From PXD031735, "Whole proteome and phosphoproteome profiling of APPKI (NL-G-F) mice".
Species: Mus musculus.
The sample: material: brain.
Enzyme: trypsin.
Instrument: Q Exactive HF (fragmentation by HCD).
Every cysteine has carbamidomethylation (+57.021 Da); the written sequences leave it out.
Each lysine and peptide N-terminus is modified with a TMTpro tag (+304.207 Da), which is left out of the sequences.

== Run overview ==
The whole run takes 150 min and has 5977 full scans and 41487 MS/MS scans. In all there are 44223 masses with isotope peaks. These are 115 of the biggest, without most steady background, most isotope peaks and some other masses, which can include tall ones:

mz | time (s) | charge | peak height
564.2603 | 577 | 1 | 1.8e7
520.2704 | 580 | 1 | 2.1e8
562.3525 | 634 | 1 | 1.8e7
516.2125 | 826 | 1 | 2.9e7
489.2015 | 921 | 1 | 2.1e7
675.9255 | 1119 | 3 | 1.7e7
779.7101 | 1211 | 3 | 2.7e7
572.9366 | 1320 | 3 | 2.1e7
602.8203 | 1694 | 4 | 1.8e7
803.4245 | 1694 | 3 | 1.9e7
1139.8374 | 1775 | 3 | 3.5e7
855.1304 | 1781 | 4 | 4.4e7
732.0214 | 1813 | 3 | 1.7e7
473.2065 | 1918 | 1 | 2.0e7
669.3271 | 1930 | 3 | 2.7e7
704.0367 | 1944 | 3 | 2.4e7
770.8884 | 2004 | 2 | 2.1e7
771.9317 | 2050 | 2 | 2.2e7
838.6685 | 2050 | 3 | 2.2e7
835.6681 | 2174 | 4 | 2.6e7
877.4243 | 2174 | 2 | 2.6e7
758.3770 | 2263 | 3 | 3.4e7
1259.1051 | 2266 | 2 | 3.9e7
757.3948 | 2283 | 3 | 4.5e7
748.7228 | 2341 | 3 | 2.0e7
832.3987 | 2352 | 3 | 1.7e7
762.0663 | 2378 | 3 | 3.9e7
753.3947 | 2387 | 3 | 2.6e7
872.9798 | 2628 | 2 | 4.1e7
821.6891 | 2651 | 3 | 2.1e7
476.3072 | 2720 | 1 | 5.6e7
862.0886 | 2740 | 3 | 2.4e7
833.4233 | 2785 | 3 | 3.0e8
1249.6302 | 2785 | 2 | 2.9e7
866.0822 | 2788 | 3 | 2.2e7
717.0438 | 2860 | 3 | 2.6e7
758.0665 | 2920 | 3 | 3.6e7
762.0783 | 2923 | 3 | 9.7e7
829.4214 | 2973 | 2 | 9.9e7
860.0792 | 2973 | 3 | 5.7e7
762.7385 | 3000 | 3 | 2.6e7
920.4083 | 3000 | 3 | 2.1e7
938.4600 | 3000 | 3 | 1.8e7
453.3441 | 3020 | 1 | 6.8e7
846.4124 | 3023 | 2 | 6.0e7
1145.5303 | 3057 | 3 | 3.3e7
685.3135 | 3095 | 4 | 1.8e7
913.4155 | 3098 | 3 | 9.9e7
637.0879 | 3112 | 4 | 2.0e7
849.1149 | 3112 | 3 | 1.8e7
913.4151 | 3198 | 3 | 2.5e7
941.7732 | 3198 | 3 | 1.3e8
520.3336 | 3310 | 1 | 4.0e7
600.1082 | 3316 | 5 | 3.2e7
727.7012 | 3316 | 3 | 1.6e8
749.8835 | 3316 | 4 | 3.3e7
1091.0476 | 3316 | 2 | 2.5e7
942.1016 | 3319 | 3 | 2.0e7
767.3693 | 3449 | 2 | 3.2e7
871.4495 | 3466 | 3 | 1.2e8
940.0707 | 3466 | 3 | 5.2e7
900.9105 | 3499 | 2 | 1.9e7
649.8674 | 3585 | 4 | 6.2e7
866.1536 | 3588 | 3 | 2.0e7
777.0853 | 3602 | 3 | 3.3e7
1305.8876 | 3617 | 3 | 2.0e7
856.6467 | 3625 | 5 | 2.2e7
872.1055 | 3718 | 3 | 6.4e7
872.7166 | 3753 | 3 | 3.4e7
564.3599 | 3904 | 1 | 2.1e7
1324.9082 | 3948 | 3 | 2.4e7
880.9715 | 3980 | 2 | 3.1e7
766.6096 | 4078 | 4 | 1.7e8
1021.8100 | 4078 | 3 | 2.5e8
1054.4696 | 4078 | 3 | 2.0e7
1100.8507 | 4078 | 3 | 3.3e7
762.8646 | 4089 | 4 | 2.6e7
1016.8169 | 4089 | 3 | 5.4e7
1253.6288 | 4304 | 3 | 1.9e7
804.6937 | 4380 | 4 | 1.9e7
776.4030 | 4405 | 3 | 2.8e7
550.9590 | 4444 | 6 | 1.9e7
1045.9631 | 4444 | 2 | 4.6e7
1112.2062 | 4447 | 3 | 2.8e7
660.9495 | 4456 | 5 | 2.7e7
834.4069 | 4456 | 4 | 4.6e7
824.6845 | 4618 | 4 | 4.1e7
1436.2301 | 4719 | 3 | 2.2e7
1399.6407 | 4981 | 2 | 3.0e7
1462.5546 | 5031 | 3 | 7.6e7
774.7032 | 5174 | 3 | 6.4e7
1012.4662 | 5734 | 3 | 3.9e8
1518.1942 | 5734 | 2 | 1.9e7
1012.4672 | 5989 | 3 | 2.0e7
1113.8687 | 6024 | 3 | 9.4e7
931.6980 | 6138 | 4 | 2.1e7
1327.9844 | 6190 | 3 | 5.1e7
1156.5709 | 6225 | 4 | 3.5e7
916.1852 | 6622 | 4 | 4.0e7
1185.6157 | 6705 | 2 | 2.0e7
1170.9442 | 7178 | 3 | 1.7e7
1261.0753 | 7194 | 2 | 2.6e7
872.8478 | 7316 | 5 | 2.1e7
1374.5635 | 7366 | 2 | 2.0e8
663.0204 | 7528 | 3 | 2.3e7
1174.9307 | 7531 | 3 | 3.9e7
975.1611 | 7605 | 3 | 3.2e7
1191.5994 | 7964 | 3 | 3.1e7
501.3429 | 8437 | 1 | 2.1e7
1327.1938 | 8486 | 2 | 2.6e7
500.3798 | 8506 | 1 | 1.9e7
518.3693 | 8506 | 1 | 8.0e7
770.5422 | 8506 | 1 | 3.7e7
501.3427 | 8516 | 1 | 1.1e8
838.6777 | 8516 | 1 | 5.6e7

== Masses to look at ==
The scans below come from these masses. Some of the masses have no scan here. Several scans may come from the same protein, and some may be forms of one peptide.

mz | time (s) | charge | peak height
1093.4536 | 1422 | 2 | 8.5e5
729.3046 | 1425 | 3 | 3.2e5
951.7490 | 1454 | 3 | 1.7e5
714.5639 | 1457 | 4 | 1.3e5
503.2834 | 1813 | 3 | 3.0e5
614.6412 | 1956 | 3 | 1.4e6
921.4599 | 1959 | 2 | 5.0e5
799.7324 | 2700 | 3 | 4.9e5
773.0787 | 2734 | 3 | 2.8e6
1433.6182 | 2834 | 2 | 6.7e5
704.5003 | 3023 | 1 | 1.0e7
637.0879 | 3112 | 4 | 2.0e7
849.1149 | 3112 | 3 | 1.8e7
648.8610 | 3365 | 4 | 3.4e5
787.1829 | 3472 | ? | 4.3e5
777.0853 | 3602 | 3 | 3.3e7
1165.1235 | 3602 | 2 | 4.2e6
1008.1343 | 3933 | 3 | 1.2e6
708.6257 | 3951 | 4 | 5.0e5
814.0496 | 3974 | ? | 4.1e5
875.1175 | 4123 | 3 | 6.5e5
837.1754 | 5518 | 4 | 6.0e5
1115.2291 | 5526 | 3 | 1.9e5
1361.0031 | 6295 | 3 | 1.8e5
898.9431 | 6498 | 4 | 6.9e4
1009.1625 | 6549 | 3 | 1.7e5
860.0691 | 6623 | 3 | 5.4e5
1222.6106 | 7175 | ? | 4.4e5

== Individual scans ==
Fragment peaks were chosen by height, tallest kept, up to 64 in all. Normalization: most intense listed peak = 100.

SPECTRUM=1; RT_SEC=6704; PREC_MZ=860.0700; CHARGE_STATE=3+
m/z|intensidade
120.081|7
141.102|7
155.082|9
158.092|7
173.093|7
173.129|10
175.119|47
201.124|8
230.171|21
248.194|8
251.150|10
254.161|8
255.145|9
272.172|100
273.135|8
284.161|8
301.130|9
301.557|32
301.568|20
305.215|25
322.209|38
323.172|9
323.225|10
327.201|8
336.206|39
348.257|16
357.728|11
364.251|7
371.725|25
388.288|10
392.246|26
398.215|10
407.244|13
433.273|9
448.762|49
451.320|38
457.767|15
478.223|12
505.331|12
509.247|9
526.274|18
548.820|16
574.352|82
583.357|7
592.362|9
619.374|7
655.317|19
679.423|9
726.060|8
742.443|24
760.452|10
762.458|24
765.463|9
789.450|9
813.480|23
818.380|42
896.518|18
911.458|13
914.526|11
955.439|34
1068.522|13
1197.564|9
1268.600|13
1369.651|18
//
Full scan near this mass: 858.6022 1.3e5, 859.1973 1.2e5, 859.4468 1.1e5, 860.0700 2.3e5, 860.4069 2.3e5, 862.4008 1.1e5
Annotated peaks:
| m/z | ion |
|---|---|
| 175.119 | y1 +R |
| 272.172 | y2 +P |
| 392.246 | b1 +S |
| 505.331 | b2 +L |
| 911.458 | b6 |
| 158.092 | y1-NH3 |
| 254.161 | y2-H2O |
| 255.145 | y2-NH3 |
| 398.215 | y4-H3PO4 |
| 526.274 | y5-H3PO4 |
| 655.317 | y6-H3PO4 |
| 818.380 | y7-H3PO4 |
| 955.439 | y8-H3PO4 |
| 478.223 | y8-H3PO4++ |
| 1068.522 | y9-H3PO4 |
| 1197.564 | y10-H3PO4 |
| 1268.600 | y11-H3PO4 |
| 1369.651 | y12-H3PO4 |
| 574.352 | b3-H3PO4 |
| 742.443 | b5-H3PO4 |
| 813.480 | b6-H3PO4 |
| 914.526 | b7-H3PO4 |
| 364.251 | a1 |
| 155.082 | internal AT-H2O |
| 173.093 | internal AT |
| 173.129 | internal TV-CO |
| 201.124 | internal TV |
| 251.150 | internal LH |
| 273.135 | internal HY-CO |
| 301.130 | internal HY |
| 305.215 | tag ion |
Hits:
#1 SLS(ph)PAATVTAELHYEQGS(ph)PR: 0.99
Source protein: Phospholipid transfer protein C2CD2L (C2cd2l, Q80X80)

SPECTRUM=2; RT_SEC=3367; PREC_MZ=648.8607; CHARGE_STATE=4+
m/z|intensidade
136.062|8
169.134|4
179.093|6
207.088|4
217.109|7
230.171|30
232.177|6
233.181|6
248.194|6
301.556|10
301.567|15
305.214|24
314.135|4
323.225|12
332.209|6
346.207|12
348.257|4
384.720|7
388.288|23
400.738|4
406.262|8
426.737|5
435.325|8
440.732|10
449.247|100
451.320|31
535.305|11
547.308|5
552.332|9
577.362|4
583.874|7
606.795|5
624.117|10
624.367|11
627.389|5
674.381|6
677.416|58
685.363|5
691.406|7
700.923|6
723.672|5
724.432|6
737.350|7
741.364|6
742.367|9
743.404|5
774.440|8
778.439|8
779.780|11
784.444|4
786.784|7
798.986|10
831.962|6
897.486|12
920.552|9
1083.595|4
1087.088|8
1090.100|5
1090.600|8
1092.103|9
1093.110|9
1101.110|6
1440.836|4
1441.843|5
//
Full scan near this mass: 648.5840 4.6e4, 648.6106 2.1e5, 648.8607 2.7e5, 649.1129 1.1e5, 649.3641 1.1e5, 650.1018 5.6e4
Annotated peaks:
| m/z | ion |
|---|---|
| 451.320 | y1 +K |
| 677.416 | y3 +PE |
| 583.874 | y5++ +GK |
| 627.389 | y6++ +S |
| 700.923 | y7++ +F |
| 798.986 | y9++ +PV |
| 406.262 | b1 +T |
| 535.305 | b2 +E |
| 691.406 | b3 +R |
| 346.207 | b3++ |
| 674.381 | b3-NH3 |
| 897.486 | b5-H3PO4 |
| 449.247 | b5-H3PO4++ |
| 547.308 | b7-H3PO4++ |
| 624.117 | p-H3PO4++++ |
| 577.362 | internal SGK |
| 724.432 | internal FSGK |
| 920.552 | internal PVFSGK |
| 305.214 | tag ion |
| 624.367 | p-H3PO4++++ isotope |
Hits:
#1 TERHS(ph)PVFSGKPEK as its M+1 isotope: 0.99
Source protein: Ankyrin-2 (Ank2, Q8C8R3)

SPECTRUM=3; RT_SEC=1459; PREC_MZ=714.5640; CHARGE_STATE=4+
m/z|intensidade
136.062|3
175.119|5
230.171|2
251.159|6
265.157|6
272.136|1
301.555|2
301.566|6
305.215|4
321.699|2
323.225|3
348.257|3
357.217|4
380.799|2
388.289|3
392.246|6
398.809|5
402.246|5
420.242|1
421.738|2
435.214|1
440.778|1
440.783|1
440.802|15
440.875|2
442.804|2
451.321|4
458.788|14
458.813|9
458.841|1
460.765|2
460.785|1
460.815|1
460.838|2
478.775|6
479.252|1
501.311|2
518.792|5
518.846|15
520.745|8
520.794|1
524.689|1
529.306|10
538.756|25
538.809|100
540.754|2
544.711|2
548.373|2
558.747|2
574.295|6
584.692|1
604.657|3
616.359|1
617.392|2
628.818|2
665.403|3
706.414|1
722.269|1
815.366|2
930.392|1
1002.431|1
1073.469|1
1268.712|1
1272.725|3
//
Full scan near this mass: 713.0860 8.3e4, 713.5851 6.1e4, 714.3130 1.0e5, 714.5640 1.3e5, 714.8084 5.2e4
Annotated peaks:
| m/z | ion |
|---|---|
| 175.119 | y1 +R |
| 402.246 | y3 +LN |
| 574.295 | y5 +GD |
| 722.269 | y14++ |
| 392.246 | b1 +S |
| 529.306 | b2 +H |
| 265.157 | b2++ |
| 321.699 | b3++ +L |
| 357.217 | b4++ +A |
| 421.738 | b5++ +E |
| 479.252 | b6++ +D |
| 272.136 | y2-NH3 |
| 815.366 | y8-H3PO4 |
| 930.392 | y9-H3PO4 |
| 501.311 | a2 |
| 305.215 | tag ion |
Hits:
#1 SHLAEDSQTHSADAADGS(ph)DGDLNR as its M+2 isotope: 0.85
#2 SHLAEDSQTHS(ph)ADAADGSDGDLNR as its M+2 isotope: 0.05
Source protein: Ankyrin-2 (Ank2, Q8C8R3)

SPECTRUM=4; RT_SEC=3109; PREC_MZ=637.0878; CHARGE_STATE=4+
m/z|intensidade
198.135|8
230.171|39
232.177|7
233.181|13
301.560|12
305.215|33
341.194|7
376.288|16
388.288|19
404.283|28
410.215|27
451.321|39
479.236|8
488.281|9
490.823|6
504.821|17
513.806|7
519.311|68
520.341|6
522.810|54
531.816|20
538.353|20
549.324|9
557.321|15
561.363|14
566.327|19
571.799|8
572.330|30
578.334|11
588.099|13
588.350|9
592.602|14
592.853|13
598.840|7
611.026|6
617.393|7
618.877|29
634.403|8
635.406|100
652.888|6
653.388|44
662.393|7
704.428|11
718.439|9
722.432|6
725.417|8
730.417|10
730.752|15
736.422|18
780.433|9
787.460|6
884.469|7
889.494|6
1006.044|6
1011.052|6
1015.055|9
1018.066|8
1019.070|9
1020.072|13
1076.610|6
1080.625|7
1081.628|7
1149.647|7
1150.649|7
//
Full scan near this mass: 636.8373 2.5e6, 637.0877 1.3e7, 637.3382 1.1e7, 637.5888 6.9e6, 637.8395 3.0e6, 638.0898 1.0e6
Annotated peaks:
| m/z | ion |
|---|---|
| 451.321 | y1 +K |
| 538.353 | y2 +S |
| 635.406 | y3 +P |
| 571.799 | y7++ |
| 404.283 | b1 +V |
| 519.311 | b2 +D |
| 504.821 | b4++ +GK |
| 561.363 | b5++ +L |
| 618.877 | b6++ +D |
| 520.341 | y2-H2O |
| 617.393 | y3-H2O |
| 704.428 | y4-H3PO4 |
| 522.810 | y7-H3PO4++ |
| 653.388 | b7-H3PO4++ |
| 376.288 | a1 |
| 341.194 | internal PSR |
| 718.439 | internal DGKL |
| 305.215 | tag ion |
Hits:
#1 VDGKLDS(ph)PSRS(ph)PSK: 0.75
#2 VDGKLDS(ph)PS(ph)RSPSK: 0.20
Source protein: Phospholipid transfer protein C2CD2L (C2cd2l, Q80X80)

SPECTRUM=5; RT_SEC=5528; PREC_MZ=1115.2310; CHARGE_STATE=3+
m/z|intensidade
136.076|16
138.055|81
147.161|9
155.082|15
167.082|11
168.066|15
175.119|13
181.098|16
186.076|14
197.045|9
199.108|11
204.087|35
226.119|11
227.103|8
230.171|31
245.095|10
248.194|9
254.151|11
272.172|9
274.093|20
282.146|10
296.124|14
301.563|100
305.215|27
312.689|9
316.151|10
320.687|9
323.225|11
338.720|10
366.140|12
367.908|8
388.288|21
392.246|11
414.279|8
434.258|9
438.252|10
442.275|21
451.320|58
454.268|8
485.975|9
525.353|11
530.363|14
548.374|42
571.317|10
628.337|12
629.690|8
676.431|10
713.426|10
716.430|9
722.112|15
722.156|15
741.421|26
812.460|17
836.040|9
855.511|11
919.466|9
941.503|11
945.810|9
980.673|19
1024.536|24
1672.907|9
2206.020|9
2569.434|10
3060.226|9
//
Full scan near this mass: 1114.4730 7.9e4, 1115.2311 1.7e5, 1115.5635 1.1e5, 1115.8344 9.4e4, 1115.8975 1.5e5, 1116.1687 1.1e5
Annotated peaks:
| m/z | ion |
|---|---|
| 451.320 | y1 +K |
| 980.673 | y3 +PK |
| 442.275 | b1 +H |
| 571.317 | b2 +E |
| 628.337 | b3 +G |
| 741.421 | b4 +L |
| 812.460 | b5 +A |
| 941.503 | b6 +E |
| 525.353 | y4-H3PO4++ |
| 855.511 | y10-H3PO4++ |
| 1024.536 | b7-H3PO4 |
| 414.279 | a1 |
| 713.426 | a4 |
| 305.215 | tag ion |
Hits:
#1 HEGLAET(ph)PETSPESLSFS(ph)PKK: 0.55
#2 HEGLAETPETS(ph)PESLSFS(ph)PKK: 0.30
#3 HEGLAETPET(ph)SPESLSFS(ph)PKK: 0.05
Source protein: Ankyrin-2 (Ank2, Q8C8R3)

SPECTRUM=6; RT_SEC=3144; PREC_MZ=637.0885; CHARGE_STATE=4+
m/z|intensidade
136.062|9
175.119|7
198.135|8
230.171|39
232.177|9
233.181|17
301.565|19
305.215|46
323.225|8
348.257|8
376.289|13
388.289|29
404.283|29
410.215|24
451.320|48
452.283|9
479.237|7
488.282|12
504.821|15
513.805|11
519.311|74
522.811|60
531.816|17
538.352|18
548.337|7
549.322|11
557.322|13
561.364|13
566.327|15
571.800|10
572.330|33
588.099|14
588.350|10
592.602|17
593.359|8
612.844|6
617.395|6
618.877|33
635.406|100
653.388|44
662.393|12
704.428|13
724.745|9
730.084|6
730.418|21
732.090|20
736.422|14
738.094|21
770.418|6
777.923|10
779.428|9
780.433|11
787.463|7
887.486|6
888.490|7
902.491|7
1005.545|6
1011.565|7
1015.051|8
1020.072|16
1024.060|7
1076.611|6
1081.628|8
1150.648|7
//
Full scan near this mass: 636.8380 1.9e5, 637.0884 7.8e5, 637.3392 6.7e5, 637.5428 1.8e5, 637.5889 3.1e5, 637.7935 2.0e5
Annotated peaks:
| m/z | ion |
|---|---|
| 451.320 | y1 +K |
| 538.352 | y2 +S |
| 635.406 | y3 +P |
| 571.800 | y7++ |
| 404.283 | b1 +V |
| 519.311 | b2 +D |
| 504.821 | b4++ +GK |
| 561.364 | b5++ +L |
| 618.877 | b6++ +D |
| 617.395 | y3-H2O |
| 704.428 | y4-H3PO4 |
| 522.811 | y7-H3PO4++ |
| 653.388 | b7-H3PO4++ |
| 376.289 | a1 |
| 548.337 | a3 |
| 305.215 | tag ion |
Hits:
#1 VDGKLDS(ph)PSRS(ph)PSK: 0.95
Source protein: Phospholipid transfer protein C2CD2L (C2cd2l, Q80X80)

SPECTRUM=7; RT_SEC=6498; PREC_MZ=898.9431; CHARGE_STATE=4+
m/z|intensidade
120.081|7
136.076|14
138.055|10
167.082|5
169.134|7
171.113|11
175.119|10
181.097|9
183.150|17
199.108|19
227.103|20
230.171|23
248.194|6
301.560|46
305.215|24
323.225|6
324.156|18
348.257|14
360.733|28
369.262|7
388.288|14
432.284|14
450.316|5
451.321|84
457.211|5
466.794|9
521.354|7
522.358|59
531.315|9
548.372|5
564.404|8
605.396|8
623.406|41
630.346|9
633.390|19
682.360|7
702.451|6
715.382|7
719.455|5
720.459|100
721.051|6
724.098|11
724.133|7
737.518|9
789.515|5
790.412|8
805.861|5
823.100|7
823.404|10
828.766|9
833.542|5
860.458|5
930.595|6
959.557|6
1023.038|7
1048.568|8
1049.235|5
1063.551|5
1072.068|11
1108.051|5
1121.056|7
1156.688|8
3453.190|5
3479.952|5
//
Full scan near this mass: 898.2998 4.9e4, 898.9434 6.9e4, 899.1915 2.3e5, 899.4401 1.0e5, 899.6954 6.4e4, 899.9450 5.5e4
Annotated peaks:
| m/z | ion |
|---|---|
| 451.321 | y1 +K |
| 522.358 | y2 +A |
| 623.406 | y3 +T |
| 720.459 | y4 +P |
| 360.733 | y4++ |
| 833.542 | y5 +L |
| 930.595 | y6 +P |
| 1156.688 | y8 +PE |
| 737.518 | b1 +K |
| 369.262 | b1++ |
| 605.396 | y3-H2O |
| 702.451 | y4-H2O |
| 432.284 | b3-H3PO4++ |
| 171.113 | internal GL |
| 181.097 | internal PT-H2O |
| 199.108 | internal PT |
| 227.103 | internal PE |
| 324.156 | internal PEP |
| 305.215 | tag ion |
Hits:
#1 KGS(ph)S(ph)EES(ph)VDEDRGLVPEPLPTAK: 0.85
#2 something else: 0.15
Source protein: Ankyrin-2 (Ank2, Q8C8R3)

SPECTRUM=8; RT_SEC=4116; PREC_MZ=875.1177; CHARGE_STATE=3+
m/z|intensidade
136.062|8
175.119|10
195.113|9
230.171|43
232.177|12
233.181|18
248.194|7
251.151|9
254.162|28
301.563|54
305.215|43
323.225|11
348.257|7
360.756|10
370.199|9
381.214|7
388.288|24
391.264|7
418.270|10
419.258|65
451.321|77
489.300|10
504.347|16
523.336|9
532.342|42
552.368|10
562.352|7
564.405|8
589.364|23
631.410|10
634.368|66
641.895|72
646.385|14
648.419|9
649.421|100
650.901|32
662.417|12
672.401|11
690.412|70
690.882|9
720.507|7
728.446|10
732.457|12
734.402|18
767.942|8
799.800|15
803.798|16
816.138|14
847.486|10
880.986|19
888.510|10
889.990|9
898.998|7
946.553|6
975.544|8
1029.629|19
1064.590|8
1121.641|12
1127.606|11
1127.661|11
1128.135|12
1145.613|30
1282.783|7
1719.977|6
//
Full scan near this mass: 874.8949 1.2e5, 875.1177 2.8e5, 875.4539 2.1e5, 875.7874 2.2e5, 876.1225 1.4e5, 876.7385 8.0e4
Annotated peaks:
| m/z | ion |
|---|---|
| 451.321 | y1 +K |
| 552.368 | y2 +T |
| 649.421 | y3 +P |
| 1127.606 | y7 |
| 690.882 | y9++ +PR |
| 419.258 | b1 +N |
| 532.342 | b2 +L |
| 589.364 | b3 +G |
| 690.412 | b4 +T |
| 888.510 | b6 +PT |
| 975.544 | b7 +S |
| 631.410 | y3-H2O |
| 732.457 | y4-H3PO4 |
| 1029.629 | y7-H3PO4 |
| 1282.783 | y9-H3PO4 |
| 641.895 | y9-H3PO4++ |
| 672.401 | b4-H2O |
| 1145.613 | b9-H3PO4 |
| 391.264 | a1 |
| 504.347 | a2 |
| 662.417 | a4 |
| 254.162 | internal PR |
| 305.215 | tag ion |
Hits:
#1 NLGTPTSST(ph)PRPSIT(ph)PTK: 0.90
#2 NLGTPTSS(ph)TPRPSIT(ph)PTK: 0.05
Source protein: Phospholipid transfer protein C2CD2L (C2cd2l, Q80X80)

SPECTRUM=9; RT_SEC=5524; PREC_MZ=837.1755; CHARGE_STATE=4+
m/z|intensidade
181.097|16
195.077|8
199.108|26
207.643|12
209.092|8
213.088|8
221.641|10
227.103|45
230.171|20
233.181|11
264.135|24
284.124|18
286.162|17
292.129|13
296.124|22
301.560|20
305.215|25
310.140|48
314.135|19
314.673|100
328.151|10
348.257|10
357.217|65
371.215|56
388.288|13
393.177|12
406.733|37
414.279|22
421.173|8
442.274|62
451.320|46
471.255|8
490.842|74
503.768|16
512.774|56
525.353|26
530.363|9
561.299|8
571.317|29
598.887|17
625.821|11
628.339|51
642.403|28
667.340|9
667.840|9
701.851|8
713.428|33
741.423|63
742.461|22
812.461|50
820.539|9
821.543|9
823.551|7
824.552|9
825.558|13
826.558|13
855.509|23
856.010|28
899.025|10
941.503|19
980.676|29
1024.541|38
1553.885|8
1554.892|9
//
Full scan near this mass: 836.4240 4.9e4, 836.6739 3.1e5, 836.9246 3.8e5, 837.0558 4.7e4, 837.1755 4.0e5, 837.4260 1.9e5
Annotated peaks:
| m/z | ion |
|---|---|
| 451.320 | y1 +K |
| 980.676 | y3 +PK |
| 490.842 | y3++ |
| 442.274 | b1 +H |
| 221.641 | b1++ |
| 571.317 | b2 +E |
| 286.162 | b2++ |
| 628.339 | b3 +G |
| 314.673 | b3++ |
| 741.423 | b4 +L |
| 371.215 | b4++ |
| 812.461 | b5 +A |
| 406.733 | b5++ |
| 941.503 | b6 +E |
| 471.255 | b6++ |
| 525.353 | y4-H3PO4++ |
| 598.887 | y5-H3PO4++ |
| 642.403 | y6-H3PO4++ |
| 742.461 | y8-H3PO4++ |
| 855.509 | y10-H3PO4++ |
| 899.025 | y11-H3PO4++ |
| 1024.541 | b7-H3PO4 |
| 512.774 | b7-H3PO4++ |
| 561.299 | b8-H3PO4++ |
| 625.821 | b9-H3PO4++ |
| 414.279 | a1 |
| 713.428 | a4 |
| 199.108 | internal PE-CO |
| 209.092 | internal PE-H2O |
| 227.103 | internal PE |
| 296.124 | internal SPE-H2O |
| 310.140 | internal PET-H2O |
| 314.135 | internal SPE |
| 328.151 | internal PET |
| 530.363 | internal PK |
| 305.215 | tag ion |
| 856.010 | y10-H3PO4++ isotope |
Hits:
#1 HEGLAET(ph)PETSPESLSFS(ph)PKK as its M+2 isotope: 0.99
Source protein: Ankyrin-2 (Ank2, Q8C8R3)

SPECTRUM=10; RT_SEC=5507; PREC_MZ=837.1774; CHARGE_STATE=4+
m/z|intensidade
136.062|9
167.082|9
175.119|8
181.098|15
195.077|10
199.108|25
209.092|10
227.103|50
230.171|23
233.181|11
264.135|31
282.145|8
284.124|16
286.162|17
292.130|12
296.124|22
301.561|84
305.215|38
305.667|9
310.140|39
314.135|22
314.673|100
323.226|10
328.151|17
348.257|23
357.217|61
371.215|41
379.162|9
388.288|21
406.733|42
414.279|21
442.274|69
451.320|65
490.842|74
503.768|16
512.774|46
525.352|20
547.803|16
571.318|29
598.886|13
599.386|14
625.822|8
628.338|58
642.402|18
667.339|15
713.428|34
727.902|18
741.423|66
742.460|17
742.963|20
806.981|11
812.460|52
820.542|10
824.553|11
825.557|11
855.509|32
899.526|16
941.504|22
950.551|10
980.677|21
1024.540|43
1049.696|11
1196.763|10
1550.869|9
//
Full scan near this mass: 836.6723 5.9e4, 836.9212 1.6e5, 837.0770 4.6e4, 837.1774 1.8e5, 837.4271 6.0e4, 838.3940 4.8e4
Annotated peaks:
| m/z | ion |
|---|---|
| 451.320 | y1 +K |
| 980.677 | y3 +PK |
| 490.842 | y3++ |
| 442.274 | b1 +H |
| 571.318 | b2 +E |
| 286.162 | b2++ |
| 628.338 | b3 +G |
| 314.673 | b3++ |
| 741.423 | b4 +L |
| 371.215 | b4++ |
| 812.460 | b5 +A |
| 406.733 | b5++ |
| 941.504 | b6 +E |
| 1049.696 | y4-H3PO4 |
| 525.352 | y4-H3PO4++ |
| 1196.763 | y5-H3PO4 |
| 598.886 | y5-H3PO4++ |
| 642.402 | y6-H3PO4++ |
| 742.460 | y8-H3PO4++ |
| 806.981 | y9-H3PO4++ |
| 855.509 | y10-H3PO4++ |
| 305.667 | b3-H2O++ |
| 1024.540 | b7-H3PO4 |
| 512.774 | b7-H3PO4++ |
| 625.822 | b9-H3PO4++ |
| 414.279 | a1 |
| 713.428 | a4 |
| 199.108 | internal PE-CO |
| 209.092 | internal PE-H2O |
| 227.103 | internal PE |
| 296.124 | internal SPE-H2O |
| 310.140 | internal PET-H2O |
| 314.135 | internal SPE |
| 328.151 | internal PET |
| 305.215 | tag ion |
| 599.386 | y5-H3PO4++ isotope |
| 742.963 | y8-H3PO4++ isotope |
Hits:
#1 HEGLAET(ph)PETSPESLSFS(ph)PKK as its M+2 isotope: 0.95
Source protein: Ankyrin-2 (Ank2, Q8C8R3)

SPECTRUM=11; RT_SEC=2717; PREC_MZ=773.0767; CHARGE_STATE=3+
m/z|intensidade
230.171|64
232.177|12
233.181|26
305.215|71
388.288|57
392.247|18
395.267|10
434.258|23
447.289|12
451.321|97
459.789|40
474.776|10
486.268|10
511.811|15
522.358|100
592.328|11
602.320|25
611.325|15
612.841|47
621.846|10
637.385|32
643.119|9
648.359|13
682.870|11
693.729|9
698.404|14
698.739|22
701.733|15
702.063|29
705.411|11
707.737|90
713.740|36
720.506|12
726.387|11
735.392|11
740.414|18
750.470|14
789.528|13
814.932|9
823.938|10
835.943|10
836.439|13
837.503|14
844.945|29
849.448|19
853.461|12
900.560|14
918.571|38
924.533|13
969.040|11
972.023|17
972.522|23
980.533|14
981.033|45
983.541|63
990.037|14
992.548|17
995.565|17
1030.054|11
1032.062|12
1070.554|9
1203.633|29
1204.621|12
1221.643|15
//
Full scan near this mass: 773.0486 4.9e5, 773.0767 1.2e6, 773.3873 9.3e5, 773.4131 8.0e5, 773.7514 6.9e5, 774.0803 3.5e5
Annotated peaks:
| m/z | ion |
|---|---|
| 451.321 | y1 +K |
| 522.358 | y2 +A |
| 637.385 | y3 +D |
| 750.470 | y4 +L |
| 837.503 | y5 +S |
| 924.533 | y6 +S |
| 995.565 | y7 +A |
| 392.247 | b1 +S |
| 447.289 | b3-H3PO4++ |
| 511.811 | b4-H3PO4++ |
| 612.841 | b6-H3PO4++ |
| 648.359 | b7-H3PO4++ |
| 735.392 | b9-H3PO4++ |
| 849.448 | b11-H3PO4++ |
| 740.414 | p-H3PO4+++ |
| 305.215 | tag ion |
Hits:
#1 SKS(ph)ESDASSLDAK: 0.95
Source protein: Ankyrin-2 (Ank2, Q8C8R3)

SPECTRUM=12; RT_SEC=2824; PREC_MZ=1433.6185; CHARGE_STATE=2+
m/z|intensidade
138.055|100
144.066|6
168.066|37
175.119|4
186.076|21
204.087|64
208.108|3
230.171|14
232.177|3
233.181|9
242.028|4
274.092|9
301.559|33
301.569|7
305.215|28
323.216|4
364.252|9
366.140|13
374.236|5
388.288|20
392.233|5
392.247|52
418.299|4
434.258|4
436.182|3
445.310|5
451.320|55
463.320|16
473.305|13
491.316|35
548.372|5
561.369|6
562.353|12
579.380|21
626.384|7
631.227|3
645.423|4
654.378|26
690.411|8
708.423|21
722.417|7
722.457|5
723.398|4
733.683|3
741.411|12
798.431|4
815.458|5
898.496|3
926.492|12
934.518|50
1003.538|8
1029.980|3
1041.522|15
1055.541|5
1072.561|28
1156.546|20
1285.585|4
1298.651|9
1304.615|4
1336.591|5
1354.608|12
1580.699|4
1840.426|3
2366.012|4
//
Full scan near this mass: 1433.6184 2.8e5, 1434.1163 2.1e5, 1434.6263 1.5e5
Annotated peaks:
| m/z | ion |
|---|---|
| 451.320 | y1 +K |
| 579.380 | y2 +Q |
| 708.423 | y3 +E |
| 934.518 | y5 +PE |
| 392.247 | b1 +S |
| 491.316 | b2 +V |
| 654.378 | b3 +Y |
| 741.411 | b4 +S |
| 798.431 | b5 +G |
| 926.492 | b6 +Q |
| 1041.522 | b7 +D |
| 1156.546 | b8 +D |
| 1285.585 | b9 +E |
| 561.369 | y2-H2O |
| 562.353 | y2-NH3 |
| 690.411 | y3-H2O |
| 1003.538 | y6-H3PO4 |
| 473.305 | b2-H2O |
| 723.398 | b4-H2O |
| 1354.608 | b10-H3PO4 |
| 1580.699 | b12-H3PO4 |
| 364.252 | a1 |
| 463.320 | a2 |
| 626.384 | a3 |
| 898.496 | a6 |
| 436.182 | internal YSGQ |
| 305.215 | tag ion |
Hits:
#1 SVYSGQDDES(ph)PESS(ph)PEEQK: 0.95
Source protein: Ankyrin-2 (Ank2, Q8C8R3)

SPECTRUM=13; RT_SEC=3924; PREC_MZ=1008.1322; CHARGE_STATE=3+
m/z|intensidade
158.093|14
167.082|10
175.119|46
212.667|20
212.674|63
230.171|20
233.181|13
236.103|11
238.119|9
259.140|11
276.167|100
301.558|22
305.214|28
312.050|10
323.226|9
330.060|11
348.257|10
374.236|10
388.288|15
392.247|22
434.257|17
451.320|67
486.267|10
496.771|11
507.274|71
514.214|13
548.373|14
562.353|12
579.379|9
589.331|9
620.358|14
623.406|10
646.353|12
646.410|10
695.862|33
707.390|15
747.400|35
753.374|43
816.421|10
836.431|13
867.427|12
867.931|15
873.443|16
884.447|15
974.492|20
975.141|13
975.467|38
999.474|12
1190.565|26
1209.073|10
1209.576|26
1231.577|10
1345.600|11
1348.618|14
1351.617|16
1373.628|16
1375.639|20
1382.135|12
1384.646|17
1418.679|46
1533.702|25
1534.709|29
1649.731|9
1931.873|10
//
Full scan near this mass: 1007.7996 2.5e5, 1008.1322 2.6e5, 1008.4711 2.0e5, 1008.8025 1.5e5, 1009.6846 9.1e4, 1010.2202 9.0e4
Annotated peaks:
| m/z | ion |
|---|---|
| 175.119 | y1 +R |
| 276.167 | y2 +T |
| 589.331 | y5 +ALE |
| 646.353 | y6 +G |
| 747.400 | y7 +T |
| 392.247 | b1 +S |
| 507.274 | b2 +D |
| 620.358 | b3 +I |
| 707.390 | b4 +S |
| 836.431 | b5 +E |
| 496.771 | b6++ +R |
| 695.862 | b10++ |
| 753.374 | b11++ +D |
| 867.427 | b13++ +VE |
| 975.467 | b15++ +SE |
| 1373.628 | b23++ |
| 158.093 | y1-NH3 |
| 259.140 | y2-NH3 |
| 816.421 | y8-H3PO4 |
| 873.443 | y9-H3PO4 |
| 974.492 | y10-H3PO4 |
| 1190.565 | y12-H3PO4 |
| 1418.679 | y14-H3PO4 |
| 1533.702 | y15-H3PO4 |
| 1931.873 | y19-H3PO4 |
| 1209.073 | y23-H3PO4++ |
| 975.141 | p-H3PO4+++ |
| 486.267 | internal ISER |
| 514.214 | internal PSVDD |
| 305.214 | tag ion |
| 867.931 | b13++ isotope |
| 1209.576 | y23-H3PO4++ isotope |
| 1534.709 | y15-H3PO4 isotope |
Hits:
#1 SDISERPSVDDVESETGS(ph)TGALETR as its M+1 isotope: 0.95
Source protein: Phospholipid transfer protein C2CD2L (C2cd2l, Q80X80)

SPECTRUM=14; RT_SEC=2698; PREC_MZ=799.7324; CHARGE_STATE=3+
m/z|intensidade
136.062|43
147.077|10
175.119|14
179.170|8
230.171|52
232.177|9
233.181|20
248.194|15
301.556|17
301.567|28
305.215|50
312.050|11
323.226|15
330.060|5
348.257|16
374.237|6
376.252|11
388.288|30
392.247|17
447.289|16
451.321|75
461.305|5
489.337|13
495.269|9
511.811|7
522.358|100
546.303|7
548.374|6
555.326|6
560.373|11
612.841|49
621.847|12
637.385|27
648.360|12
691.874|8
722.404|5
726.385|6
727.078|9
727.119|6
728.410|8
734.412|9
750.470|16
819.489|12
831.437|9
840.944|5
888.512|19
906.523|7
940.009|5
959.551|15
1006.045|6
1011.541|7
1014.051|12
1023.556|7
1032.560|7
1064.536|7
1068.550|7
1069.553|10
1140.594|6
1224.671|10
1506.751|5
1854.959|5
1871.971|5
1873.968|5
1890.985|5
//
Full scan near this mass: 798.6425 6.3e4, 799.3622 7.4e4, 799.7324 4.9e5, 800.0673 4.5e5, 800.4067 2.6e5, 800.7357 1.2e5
Compared with scan 11, this peptide measures about 79.97 Da heavier. Shared peaks include scan 11's b1, y1, y2, y3 and y4.
Annotated peaks:
| m/z | ion |
|---|---|
| 451.321 | y1 +K |
| 522.358 | y2 +A |
| 637.385 | y3 +D |
| 750.470 | y4 +L |
| 392.247 | b1 +S |
| 819.489 | y5-H3PO4 |
| 906.523 | y6-H3PO4 |
| 447.289 | b3-H3PO4++ |
| 511.811 | b4-H3PO4++ |
| 555.326 | b5-H3PO4++ |
| 1224.671 | b6-H3PO4 |
| 612.841 | b6-H3PO4++ |
| 648.360 | b7-H3PO4++ |
| 691.874 | b8-H3PO4++ |
| 305.215 | tag ion |
Hits:
#1 SKS(ph)ESDASS(ph)LDAK: 0.90
#2 S(ph)KSESDASS(ph)LDAK: 0.10
Source protein: Ankyrin-2 (Ank2, Q8C8R3)

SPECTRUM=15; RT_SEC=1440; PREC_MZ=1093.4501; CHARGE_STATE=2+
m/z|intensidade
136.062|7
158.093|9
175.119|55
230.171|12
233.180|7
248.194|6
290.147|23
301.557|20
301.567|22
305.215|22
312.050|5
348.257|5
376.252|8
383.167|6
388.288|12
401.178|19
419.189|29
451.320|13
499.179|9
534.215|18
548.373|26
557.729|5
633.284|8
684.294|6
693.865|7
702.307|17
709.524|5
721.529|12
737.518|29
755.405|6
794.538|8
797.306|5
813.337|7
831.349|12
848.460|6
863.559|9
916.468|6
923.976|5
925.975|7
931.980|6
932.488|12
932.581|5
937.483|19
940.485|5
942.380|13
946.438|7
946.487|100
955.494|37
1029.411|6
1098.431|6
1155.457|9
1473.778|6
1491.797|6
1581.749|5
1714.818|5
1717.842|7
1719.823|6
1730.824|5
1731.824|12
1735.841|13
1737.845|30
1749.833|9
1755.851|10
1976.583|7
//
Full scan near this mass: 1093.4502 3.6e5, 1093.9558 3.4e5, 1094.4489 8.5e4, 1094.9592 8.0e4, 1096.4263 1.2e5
Annotated peaks:
| m/z | ion |
|---|---|
| 175.119 | y1 +R |
| 290.147 | y2 +D |
| 419.189 | y3 +E |
| 534.215 | y4 +D |
| 633.284 | y5 +V |
| 737.518 | b1 +K |
| 794.538 | b2 +G |
| 158.093 | y1-NH3 |
| 401.178 | y3-H2O |
| 702.307 | y6-H3PO4 |
| 831.349 | y7-H3PO4 |
| 863.559 | b3-H3PO4 |
| 709.524 | a1 |
| 305.215 | tag ion |
Hits:
#1 KGS(ph)S(ph)EES(ph)VDEDR: 0.98
Source protein: Ankyrin-2 (Ank2, Q8C8R3)

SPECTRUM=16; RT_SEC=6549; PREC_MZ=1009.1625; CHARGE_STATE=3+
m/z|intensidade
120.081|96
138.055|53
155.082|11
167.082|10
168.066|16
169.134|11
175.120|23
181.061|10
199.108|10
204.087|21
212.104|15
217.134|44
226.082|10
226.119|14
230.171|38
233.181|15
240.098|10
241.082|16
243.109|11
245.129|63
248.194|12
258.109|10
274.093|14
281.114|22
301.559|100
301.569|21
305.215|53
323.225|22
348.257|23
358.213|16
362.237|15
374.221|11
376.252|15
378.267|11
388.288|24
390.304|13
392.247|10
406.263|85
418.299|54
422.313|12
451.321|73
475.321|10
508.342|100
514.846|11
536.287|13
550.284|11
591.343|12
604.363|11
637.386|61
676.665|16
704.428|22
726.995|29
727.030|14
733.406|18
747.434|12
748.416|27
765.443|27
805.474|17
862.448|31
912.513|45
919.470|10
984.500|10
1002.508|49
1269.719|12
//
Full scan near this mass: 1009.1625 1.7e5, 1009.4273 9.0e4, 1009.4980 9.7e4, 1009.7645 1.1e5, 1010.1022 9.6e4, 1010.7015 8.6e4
Annotated peaks:
| m/z | ion |
|---|---|
| 451.321 | y1 +K |
| 508.342 | y2 +G |
| 637.386 | y3 +E |
| 765.443 | y4 +Q |
| 912.513 | y5 +F |
| 1269.719 | y8 +PFL |
| 406.263 | b1 +T |
| 604.363 | b3 +PT |
| 733.406 | b4 +E |
| 862.448 | b5 +E |
| 919.470 | b6 +G |
| 747.434 | y4-H2O |
| 748.416 | y4-NH3 |
| 374.221 | y4-H2O++ |
| 1002.508 | b7-H3PO4 |
| 378.267 | a1 |
| 475.321 | a2 |
| 199.108 | internal PT |
| 212.104 | internal NP |
| 217.134 | internal PF-CO |
| 240.098 | internal EQ-H2O |
| 243.109 | internal QN |
| 245.129 | internal PF |
| 258.109 | internal EQ |
| 358.213 | internal PFL |
| 536.287 | internal FLFQ |
| 120.081 | immonium F |
| 305.215 | tag ion |
Hits:
#1 TPTEEGT(ph)PTSEQNPFLFQEGK: 0.98
Source protein: Ankyrin-2 (Ank2, Q8C8R3)

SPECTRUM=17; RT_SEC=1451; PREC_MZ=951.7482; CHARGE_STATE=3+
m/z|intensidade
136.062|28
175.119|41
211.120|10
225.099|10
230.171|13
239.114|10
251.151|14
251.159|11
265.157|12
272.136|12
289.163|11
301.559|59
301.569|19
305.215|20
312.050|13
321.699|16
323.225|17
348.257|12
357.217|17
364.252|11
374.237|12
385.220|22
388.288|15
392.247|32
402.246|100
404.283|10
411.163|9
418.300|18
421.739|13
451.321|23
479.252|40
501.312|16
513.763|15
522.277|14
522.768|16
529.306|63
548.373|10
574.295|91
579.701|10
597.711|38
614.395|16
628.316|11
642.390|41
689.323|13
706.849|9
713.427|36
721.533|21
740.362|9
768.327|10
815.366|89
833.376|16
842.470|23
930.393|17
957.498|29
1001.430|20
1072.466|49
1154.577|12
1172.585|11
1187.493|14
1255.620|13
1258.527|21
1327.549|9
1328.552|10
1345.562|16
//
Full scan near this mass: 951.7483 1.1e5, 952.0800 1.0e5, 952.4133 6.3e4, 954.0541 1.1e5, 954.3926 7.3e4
Annotated peaks:
| m/z | ion |
|---|---|
| 175.119 | y1 +R |
| 289.163 | y2 +N |
| 402.246 | y3 +L |
| 574.295 | y5 +GD |
| 689.323 | y6 +D |
| 392.247 | b1 +S |
| 529.306 | b2 +H |
| 265.157 | b2++ |
| 642.390 | b3 +L |
| 321.699 | b3++ |
| 713.427 | b4 +A |
| 357.217 | b4++ |
| 842.470 | b5 +E |
| 421.739 | b5++ |
| 957.498 | b6 +D |
| 479.252 | b6++ |
| 522.768 | b7++ +S |
| 1172.585 | b8 +Q |
| 272.136 | y2-NH3 |
| 385.220 | y3-NH3 |
| 815.366 | y8-H3PO4 |
| 930.393 | y9-H3PO4 |
| 1001.430 | y10-H3PO4 |
| 1072.466 | y11-H3PO4 |
| 1187.493 | y12-H3PO4 |
| 1258.527 | y13-H3PO4 |
| 1345.562 | y14-H3PO4 |
| 513.763 | b7-H2O++ |
| 1154.577 | b8-H2O |
| 1255.620 | b9-H2O |
| 628.316 | b9-H2O++ |
| 740.362 | b11-H2O++ |
| 364.252 | a1 |
| 501.312 | a2 |
| 614.395 | a3 |
| 211.120 | internal TH-CO |
| 225.099 | internal HS |
| 239.114 | internal TH |
| 251.151 | internal HL |
| 411.163 | internal HSAD |
| 305.215 | tag ion |
Hits:
#1 SHLAEDSQTHSADAADGS(ph)DGDLNR: 0.99
Source protein: Ankyrin-2 (Ank2, Q8C8R3)

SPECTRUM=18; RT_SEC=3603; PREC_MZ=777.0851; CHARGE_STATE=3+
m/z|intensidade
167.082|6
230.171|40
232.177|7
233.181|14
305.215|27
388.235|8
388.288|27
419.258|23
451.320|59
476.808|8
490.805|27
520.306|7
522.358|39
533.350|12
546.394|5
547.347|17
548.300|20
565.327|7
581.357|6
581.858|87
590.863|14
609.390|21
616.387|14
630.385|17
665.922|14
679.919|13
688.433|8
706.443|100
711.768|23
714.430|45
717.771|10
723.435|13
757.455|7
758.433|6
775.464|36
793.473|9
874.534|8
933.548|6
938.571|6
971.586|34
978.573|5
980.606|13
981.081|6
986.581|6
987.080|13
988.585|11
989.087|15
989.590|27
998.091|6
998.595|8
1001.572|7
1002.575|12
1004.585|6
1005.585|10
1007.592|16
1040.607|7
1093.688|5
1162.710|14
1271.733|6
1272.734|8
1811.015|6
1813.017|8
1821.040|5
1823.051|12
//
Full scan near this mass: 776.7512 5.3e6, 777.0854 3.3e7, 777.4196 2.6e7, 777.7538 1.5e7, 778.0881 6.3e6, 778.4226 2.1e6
Annotated peaks:
| m/z | ion |
|---|---|
| 451.320 | y1 +K |
| 522.358 | y2 +A |
| 609.390 | y3 +S |
| 706.443 | y4 +P |
| 419.258 | b1 +N |
| 548.300 | b2 +E |
| 980.606 | b3 +K |
| 490.805 | b3++ |
| 1093.688 | b4 +L |
| 547.347 | b4++ |
| 688.433 | y4-H2O |
| 775.464 | y5-H3PO4 |
| 388.235 | y5-H3PO4++ |
| 874.534 | y6-H3PO4 |
| 971.586 | y7-H3PO4 |
| 1813.017 | y11-H3PO4 |
| 1162.710 | b5-H3PO4 |
| 581.858 | b5-H3PO4++ |
| 630.385 | b6-H3PO4++ |
| 679.919 | b7-H3PO4++ |
| 520.306 | a2 |
| 546.394 | internal KL |
| 305.215 | tag ion |
Hits:
#1 NEKLS(ph)PVS(ph)PSAK: 0.99
Source protein: Ankyrin-2 (Ank2, Q8C8R3)

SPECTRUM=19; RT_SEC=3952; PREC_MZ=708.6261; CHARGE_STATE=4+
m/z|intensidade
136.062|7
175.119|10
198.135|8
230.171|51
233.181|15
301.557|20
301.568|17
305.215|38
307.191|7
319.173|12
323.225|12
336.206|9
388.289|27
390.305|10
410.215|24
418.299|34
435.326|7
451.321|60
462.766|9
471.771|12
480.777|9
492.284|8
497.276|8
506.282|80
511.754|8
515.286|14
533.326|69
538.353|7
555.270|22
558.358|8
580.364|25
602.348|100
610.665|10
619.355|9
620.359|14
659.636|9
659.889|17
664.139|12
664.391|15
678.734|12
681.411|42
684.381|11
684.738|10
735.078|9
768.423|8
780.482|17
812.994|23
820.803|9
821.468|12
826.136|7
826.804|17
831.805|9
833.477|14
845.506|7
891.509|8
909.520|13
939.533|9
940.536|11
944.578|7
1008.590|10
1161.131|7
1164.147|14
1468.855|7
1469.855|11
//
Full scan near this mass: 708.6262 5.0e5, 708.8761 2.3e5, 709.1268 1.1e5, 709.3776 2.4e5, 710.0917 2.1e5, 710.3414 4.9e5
Annotated peaks:
| m/z | ion |
|---|---|
| 451.321 | y1 +K |
| 580.364 | y2 +E |
| 681.411 | y3 +T |
| 780.482 | y4 +V |
| 909.520 | y5 +E |
| 1008.590 | y6 +V |
| 812.994 | y9++ +PSK |
| 418.299 | b1 +L |
| 533.326 | b2 +D |
| 620.359 | b3 +S |
| 664.391 | y3-NH3 |
| 891.509 | y5-H2O |
| 602.348 | b3-H2O |
| 471.771 | b6-H3PO4++ |
| 511.754 | b6-H2O++ |
| 555.270 | b7-H3PO4++ |
| 390.305 | a1 |
| 845.506 | internal PSKVE |
| 944.578 | internal PSKVEV |
| 305.215 | tag ion |
Hits:
#1 LDSPS(ph)RS(ph)PSKVEVTEK: 0.70
#2 LDS(ph)PSRS(ph)PSKVEVTEK: 0.15
#3 LDSPSRS(ph)PS(ph)KVEVTEK: 0.05
Source protein: Phospholipid transfer protein C2CD2L (C2cd2l, Q80X80)

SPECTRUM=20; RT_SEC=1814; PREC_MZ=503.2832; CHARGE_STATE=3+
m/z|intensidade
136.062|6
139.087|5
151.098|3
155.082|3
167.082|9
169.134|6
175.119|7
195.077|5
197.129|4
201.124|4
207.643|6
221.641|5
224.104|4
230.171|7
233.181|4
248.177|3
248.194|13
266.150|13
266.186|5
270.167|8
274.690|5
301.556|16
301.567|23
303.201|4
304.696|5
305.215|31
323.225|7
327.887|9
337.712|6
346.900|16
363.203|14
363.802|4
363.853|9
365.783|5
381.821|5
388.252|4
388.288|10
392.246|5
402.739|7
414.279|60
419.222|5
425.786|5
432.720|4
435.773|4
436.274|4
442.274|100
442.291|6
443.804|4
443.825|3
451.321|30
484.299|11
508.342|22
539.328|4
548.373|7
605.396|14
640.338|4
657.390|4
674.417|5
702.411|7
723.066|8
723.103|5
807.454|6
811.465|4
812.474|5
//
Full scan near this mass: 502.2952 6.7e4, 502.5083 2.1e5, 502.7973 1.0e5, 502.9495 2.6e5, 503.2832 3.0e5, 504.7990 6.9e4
Annotated peaks:
| m/z | ion |
|---|---|
| 451.321 | y1 +K |
| 508.342 | y2 +G |
| 605.396 | y3 +P |
| 303.201 | y3++ |
| 442.274 | b1 +H |
| 221.641 | b1++ |
| 539.328 | b2 +P |
| 270.167 | b2++ |
| 674.417 | y4-H3PO4 |
| 337.712 | y4-H3PO4++ |
| 435.773 | y6-H3PO4++ |
| 484.299 | y7-H3PO4++ |
| 402.739 | b5-H3PO4++ |
| 414.279 | a1 |
| 155.082 | internal PG |
| 169.134 | internal PV-CO |
| 197.129 | internal PV |
| 305.215 | tag ion |
| 436.274 | y6-H3PO4++ isotope |
Hits:
#1 HPPVS(ph)PGK as its M+1 isotope: 0.99
Source protein: Ankyrin-2 (Ank2, Q8C8R3)

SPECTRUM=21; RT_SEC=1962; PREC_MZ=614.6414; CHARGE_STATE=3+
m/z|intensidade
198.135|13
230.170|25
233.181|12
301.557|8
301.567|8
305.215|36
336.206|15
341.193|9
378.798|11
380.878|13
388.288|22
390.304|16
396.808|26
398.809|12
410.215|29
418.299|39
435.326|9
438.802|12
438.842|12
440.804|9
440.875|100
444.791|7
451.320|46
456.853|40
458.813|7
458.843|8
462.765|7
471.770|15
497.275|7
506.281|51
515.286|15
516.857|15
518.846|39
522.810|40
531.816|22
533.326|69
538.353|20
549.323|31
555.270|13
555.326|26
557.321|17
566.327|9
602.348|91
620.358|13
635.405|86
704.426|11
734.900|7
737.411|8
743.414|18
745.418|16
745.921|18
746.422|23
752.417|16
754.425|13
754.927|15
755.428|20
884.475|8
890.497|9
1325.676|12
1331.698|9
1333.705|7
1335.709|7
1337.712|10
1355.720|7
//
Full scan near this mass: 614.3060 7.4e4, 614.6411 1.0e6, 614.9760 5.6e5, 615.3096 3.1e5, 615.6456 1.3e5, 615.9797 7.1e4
Compared with scan 6, this peptide measures about 703.42 Da lighter. The peaks in common include that scan's y1, y2 and y3.
Annotated peaks:
| m/z | ion |
|---|---|
| 451.320 | y1 +K |
| 538.353 | y2 +S |
| 635.405 | y3 +P |
| 418.299 | b1 +L |
| 533.326 | b2 +D |
| 704.426 | y4-H3PO4 |
| 522.810 | y7-H3PO4++ |
| 602.348 | b3-H3PO4 |
| 471.770 | b6-H3PO4++ |
| 555.270 | b7-H3PO4++ |
| 390.304 | a1 |
| 341.193 | internal PSR |
| 305.215 | tag ion |
Hits:
#1 LDS(ph)PSRS(ph)PSK: 0.85
#2 LDSPS(ph)RS(ph)PSK: 0.10
Source protein: Phospholipid transfer protein C2CD2L (C2cd2l, Q80X80)

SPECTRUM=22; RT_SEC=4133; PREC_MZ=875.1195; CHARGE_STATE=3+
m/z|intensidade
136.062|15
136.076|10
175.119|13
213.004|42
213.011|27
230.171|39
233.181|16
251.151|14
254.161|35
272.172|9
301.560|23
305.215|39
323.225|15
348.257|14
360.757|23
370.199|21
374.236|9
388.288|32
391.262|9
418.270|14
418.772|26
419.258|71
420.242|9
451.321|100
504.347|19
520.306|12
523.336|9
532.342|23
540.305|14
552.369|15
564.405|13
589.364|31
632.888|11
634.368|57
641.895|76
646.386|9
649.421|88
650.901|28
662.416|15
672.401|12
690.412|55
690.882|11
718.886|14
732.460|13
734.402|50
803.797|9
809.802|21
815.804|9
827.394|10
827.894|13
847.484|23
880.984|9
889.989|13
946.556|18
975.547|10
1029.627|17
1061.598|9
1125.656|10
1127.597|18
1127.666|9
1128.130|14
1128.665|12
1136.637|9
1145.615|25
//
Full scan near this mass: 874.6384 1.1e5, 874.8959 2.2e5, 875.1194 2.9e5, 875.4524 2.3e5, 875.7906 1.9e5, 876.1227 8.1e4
Same precursor as scan 8 and at about the same time. Recurring here: scan 8's b3, b4, b7, y1, y2, y3, y7 and y9++.
Annotated peaks:
| m/z | ion |
|---|---|
| 451.321 | y1 +K |
| 552.369 | y2 +T |
| 649.421 | y3 +P |
| 1127.597 | y7 |
| 690.882 | y9++ +PR |
| 419.258 | b1 +N |
| 532.342 | b2 +L |
| 589.364 | b3 +G |
| 690.412 | b4 +T |
| 975.547 | b7 +PTS |
| 732.460 | y4-H3PO4 |
| 1029.627 | y7-H3PO4 |
| 641.895 | y9-H3PO4++ |
| 672.401 | b4-H2O |
| 1145.615 | b9-H3PO4 |
| 391.262 | a1 |
| 504.347 | a2 |
| 662.416 | a4 |
| 254.161 | internal PR |
| 305.215 | tag ion |
Hits:
#1 NLGTPTSST(ph)PRPSIT(ph)PTK: 0.90
#2 NLGTPTSS(ph)TPRPSIT(ph)PTK: 0.05
Source protein: Phospholipid transfer protein C2CD2L (C2cd2l, Q80X80)

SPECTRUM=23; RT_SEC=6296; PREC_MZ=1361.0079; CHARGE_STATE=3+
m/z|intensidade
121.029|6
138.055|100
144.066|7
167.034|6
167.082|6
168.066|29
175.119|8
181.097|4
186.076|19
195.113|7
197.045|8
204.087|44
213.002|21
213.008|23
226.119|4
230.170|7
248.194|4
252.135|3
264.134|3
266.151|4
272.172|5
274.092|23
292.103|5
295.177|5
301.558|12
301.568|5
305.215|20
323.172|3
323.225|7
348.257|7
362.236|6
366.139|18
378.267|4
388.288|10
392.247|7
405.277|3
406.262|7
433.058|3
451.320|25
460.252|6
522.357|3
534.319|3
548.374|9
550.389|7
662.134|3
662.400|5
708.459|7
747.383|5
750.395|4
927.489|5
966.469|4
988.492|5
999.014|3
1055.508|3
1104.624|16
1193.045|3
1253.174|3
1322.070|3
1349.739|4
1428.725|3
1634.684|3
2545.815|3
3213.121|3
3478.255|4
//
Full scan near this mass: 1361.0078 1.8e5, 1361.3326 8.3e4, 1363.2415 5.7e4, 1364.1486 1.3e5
Annotated peaks:
| m/z | ion |
|---|---|
| 451.320 | y1 +K |
| 550.389 | y2 +V |
| 708.459 | y4 +AS |
| 1104.624 | y8 |
| 406.262 | b1 +T |
| 534.319 | b2 +Q |
| 750.395 | b4 +SE |
| 966.469 | b6 +SE |
| 378.267 | a1 |
| 305.215 | tag ion |
Hits:
#1 TQSESET(ph)QESLT(ph)PSEVTKPFPPSDASVK as its M+2 isotope: 0.20
#2 TQSESETQES(ph)LT(ph)PSEVTKPFPPSDASVK as its M+2 isotope: 0.10
#3 TQSESET(ph)QES(ph)LTPSEVTKPFPPSDASVK as its M+2 isotope: 0.10
#4 TQSESET(ph)QESLTPS(ph)EVTKPFPPSDASVK as its M+2 isotope: 0.10
#5 something else: 0.50
Source protein: Ankyrin-2 (Ank2, Q8C8R3), if the peptide is right

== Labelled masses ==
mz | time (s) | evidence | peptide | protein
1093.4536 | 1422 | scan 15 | KGS(ph)S(ph)EES(ph)VDEDR | Ank2
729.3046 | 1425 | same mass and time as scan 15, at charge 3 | KGS(ph)S(ph)EES(ph)VDEDR | Ank2
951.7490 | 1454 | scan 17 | SHLAEDSQTHSADAADGS(ph)DGDLNR | Ank2
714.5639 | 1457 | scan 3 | SHLAEDSQTHSADAADGS(ph)DGDLNR as its M+2 isotope (site uncertain) | Ank2
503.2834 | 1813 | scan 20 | HPPVS(ph)PGK as its M+1 isotope | Ank2
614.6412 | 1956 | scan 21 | LDS(ph)PSRS(ph)PSK (site uncertain) | C2cd2l
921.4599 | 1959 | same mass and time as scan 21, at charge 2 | LDS(ph)PSRS(ph)PSK (site uncertain) | C2cd2l
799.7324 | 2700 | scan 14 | SKS(ph)ESDASS(ph)LDAK (site uncertain) | Ank2
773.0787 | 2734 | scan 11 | SKS(ph)ESDASSLDAK | Ank2
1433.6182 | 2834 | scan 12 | SVYSGQDDES(ph)PESS(ph)PEEQK | Ank2
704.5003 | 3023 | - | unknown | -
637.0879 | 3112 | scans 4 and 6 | VDGKLDS(ph)PSRS(ph)PSK | C2cd2l
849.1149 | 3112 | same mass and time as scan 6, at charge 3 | VDGKLDS(ph)PSRS(ph)PSK | C2cd2l
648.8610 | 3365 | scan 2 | TERHS(ph)PVFSGKPEK as its M+1 isotope | Ank2
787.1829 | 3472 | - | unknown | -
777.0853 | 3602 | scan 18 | NEKLS(ph)PVS(ph)PSAK | Ank2
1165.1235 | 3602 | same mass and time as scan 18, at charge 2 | NEKLS(ph)PVS(ph)PSAK | Ank2
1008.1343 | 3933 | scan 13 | SDISERPSVDDVESETGS(ph)TGALETR as its M+1 isotope | C2cd2l
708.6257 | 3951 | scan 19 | LDSPS(ph)RS(ph)PSKVEVTEK (site uncertain) | C2cd2l
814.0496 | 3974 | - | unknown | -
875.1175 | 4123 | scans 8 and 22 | NLGTPTSST(ph)PRPSIT(ph)PTK (site uncertain) | C2cd2l
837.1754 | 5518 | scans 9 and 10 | HEGLAET(ph)PETSPESLSFS(ph)PKK as its M+2 isotope | Ank2
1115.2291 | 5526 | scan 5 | HEGLAET(ph)PETSPESLSFS(ph)PKK (site uncertain) | Ank2
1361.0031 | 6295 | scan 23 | TQSESET(ph)QESLT(ph)PSEVTKPFPPSDASVK as its M+2 isotope (only a guess) | Ank2, if the peptide is right
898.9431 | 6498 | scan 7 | KGS(ph)S(ph)EES(ph)VDEDRGLVPEPLPTAK | Ank2
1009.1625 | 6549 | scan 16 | TPTEEGT(ph)PTSEQNPFLFQEGK | Ank2
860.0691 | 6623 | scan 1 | SLS(ph)PAATVTAELHYEQGS(ph)PR | C2cd2l
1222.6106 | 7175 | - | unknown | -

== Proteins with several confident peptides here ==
- Scans 1, 4, 6, 8, 13, 19, 21 and 22: 6 peptides of Phospholipid transfer protein C2CD2L (C2cd2l, Q80X80). These scans cover residues 394-431, 458-477 and 606-630 of its 706 residues.
- Scans 2, 3, 5, 7, 9, 10, 11, 12, 14, 15, 16, 17, 18 and 20: 10 peptides of Ankyrin-2 (Ank2, Q8C8R3). These scans cover residues 1697-1719, 1812-1837, 1885-1892, 2196-2216, 2701-2724, 3044-3064, 3217-3235 and 3341-3353 of its 3898 residues. Scan 23 may belong here too.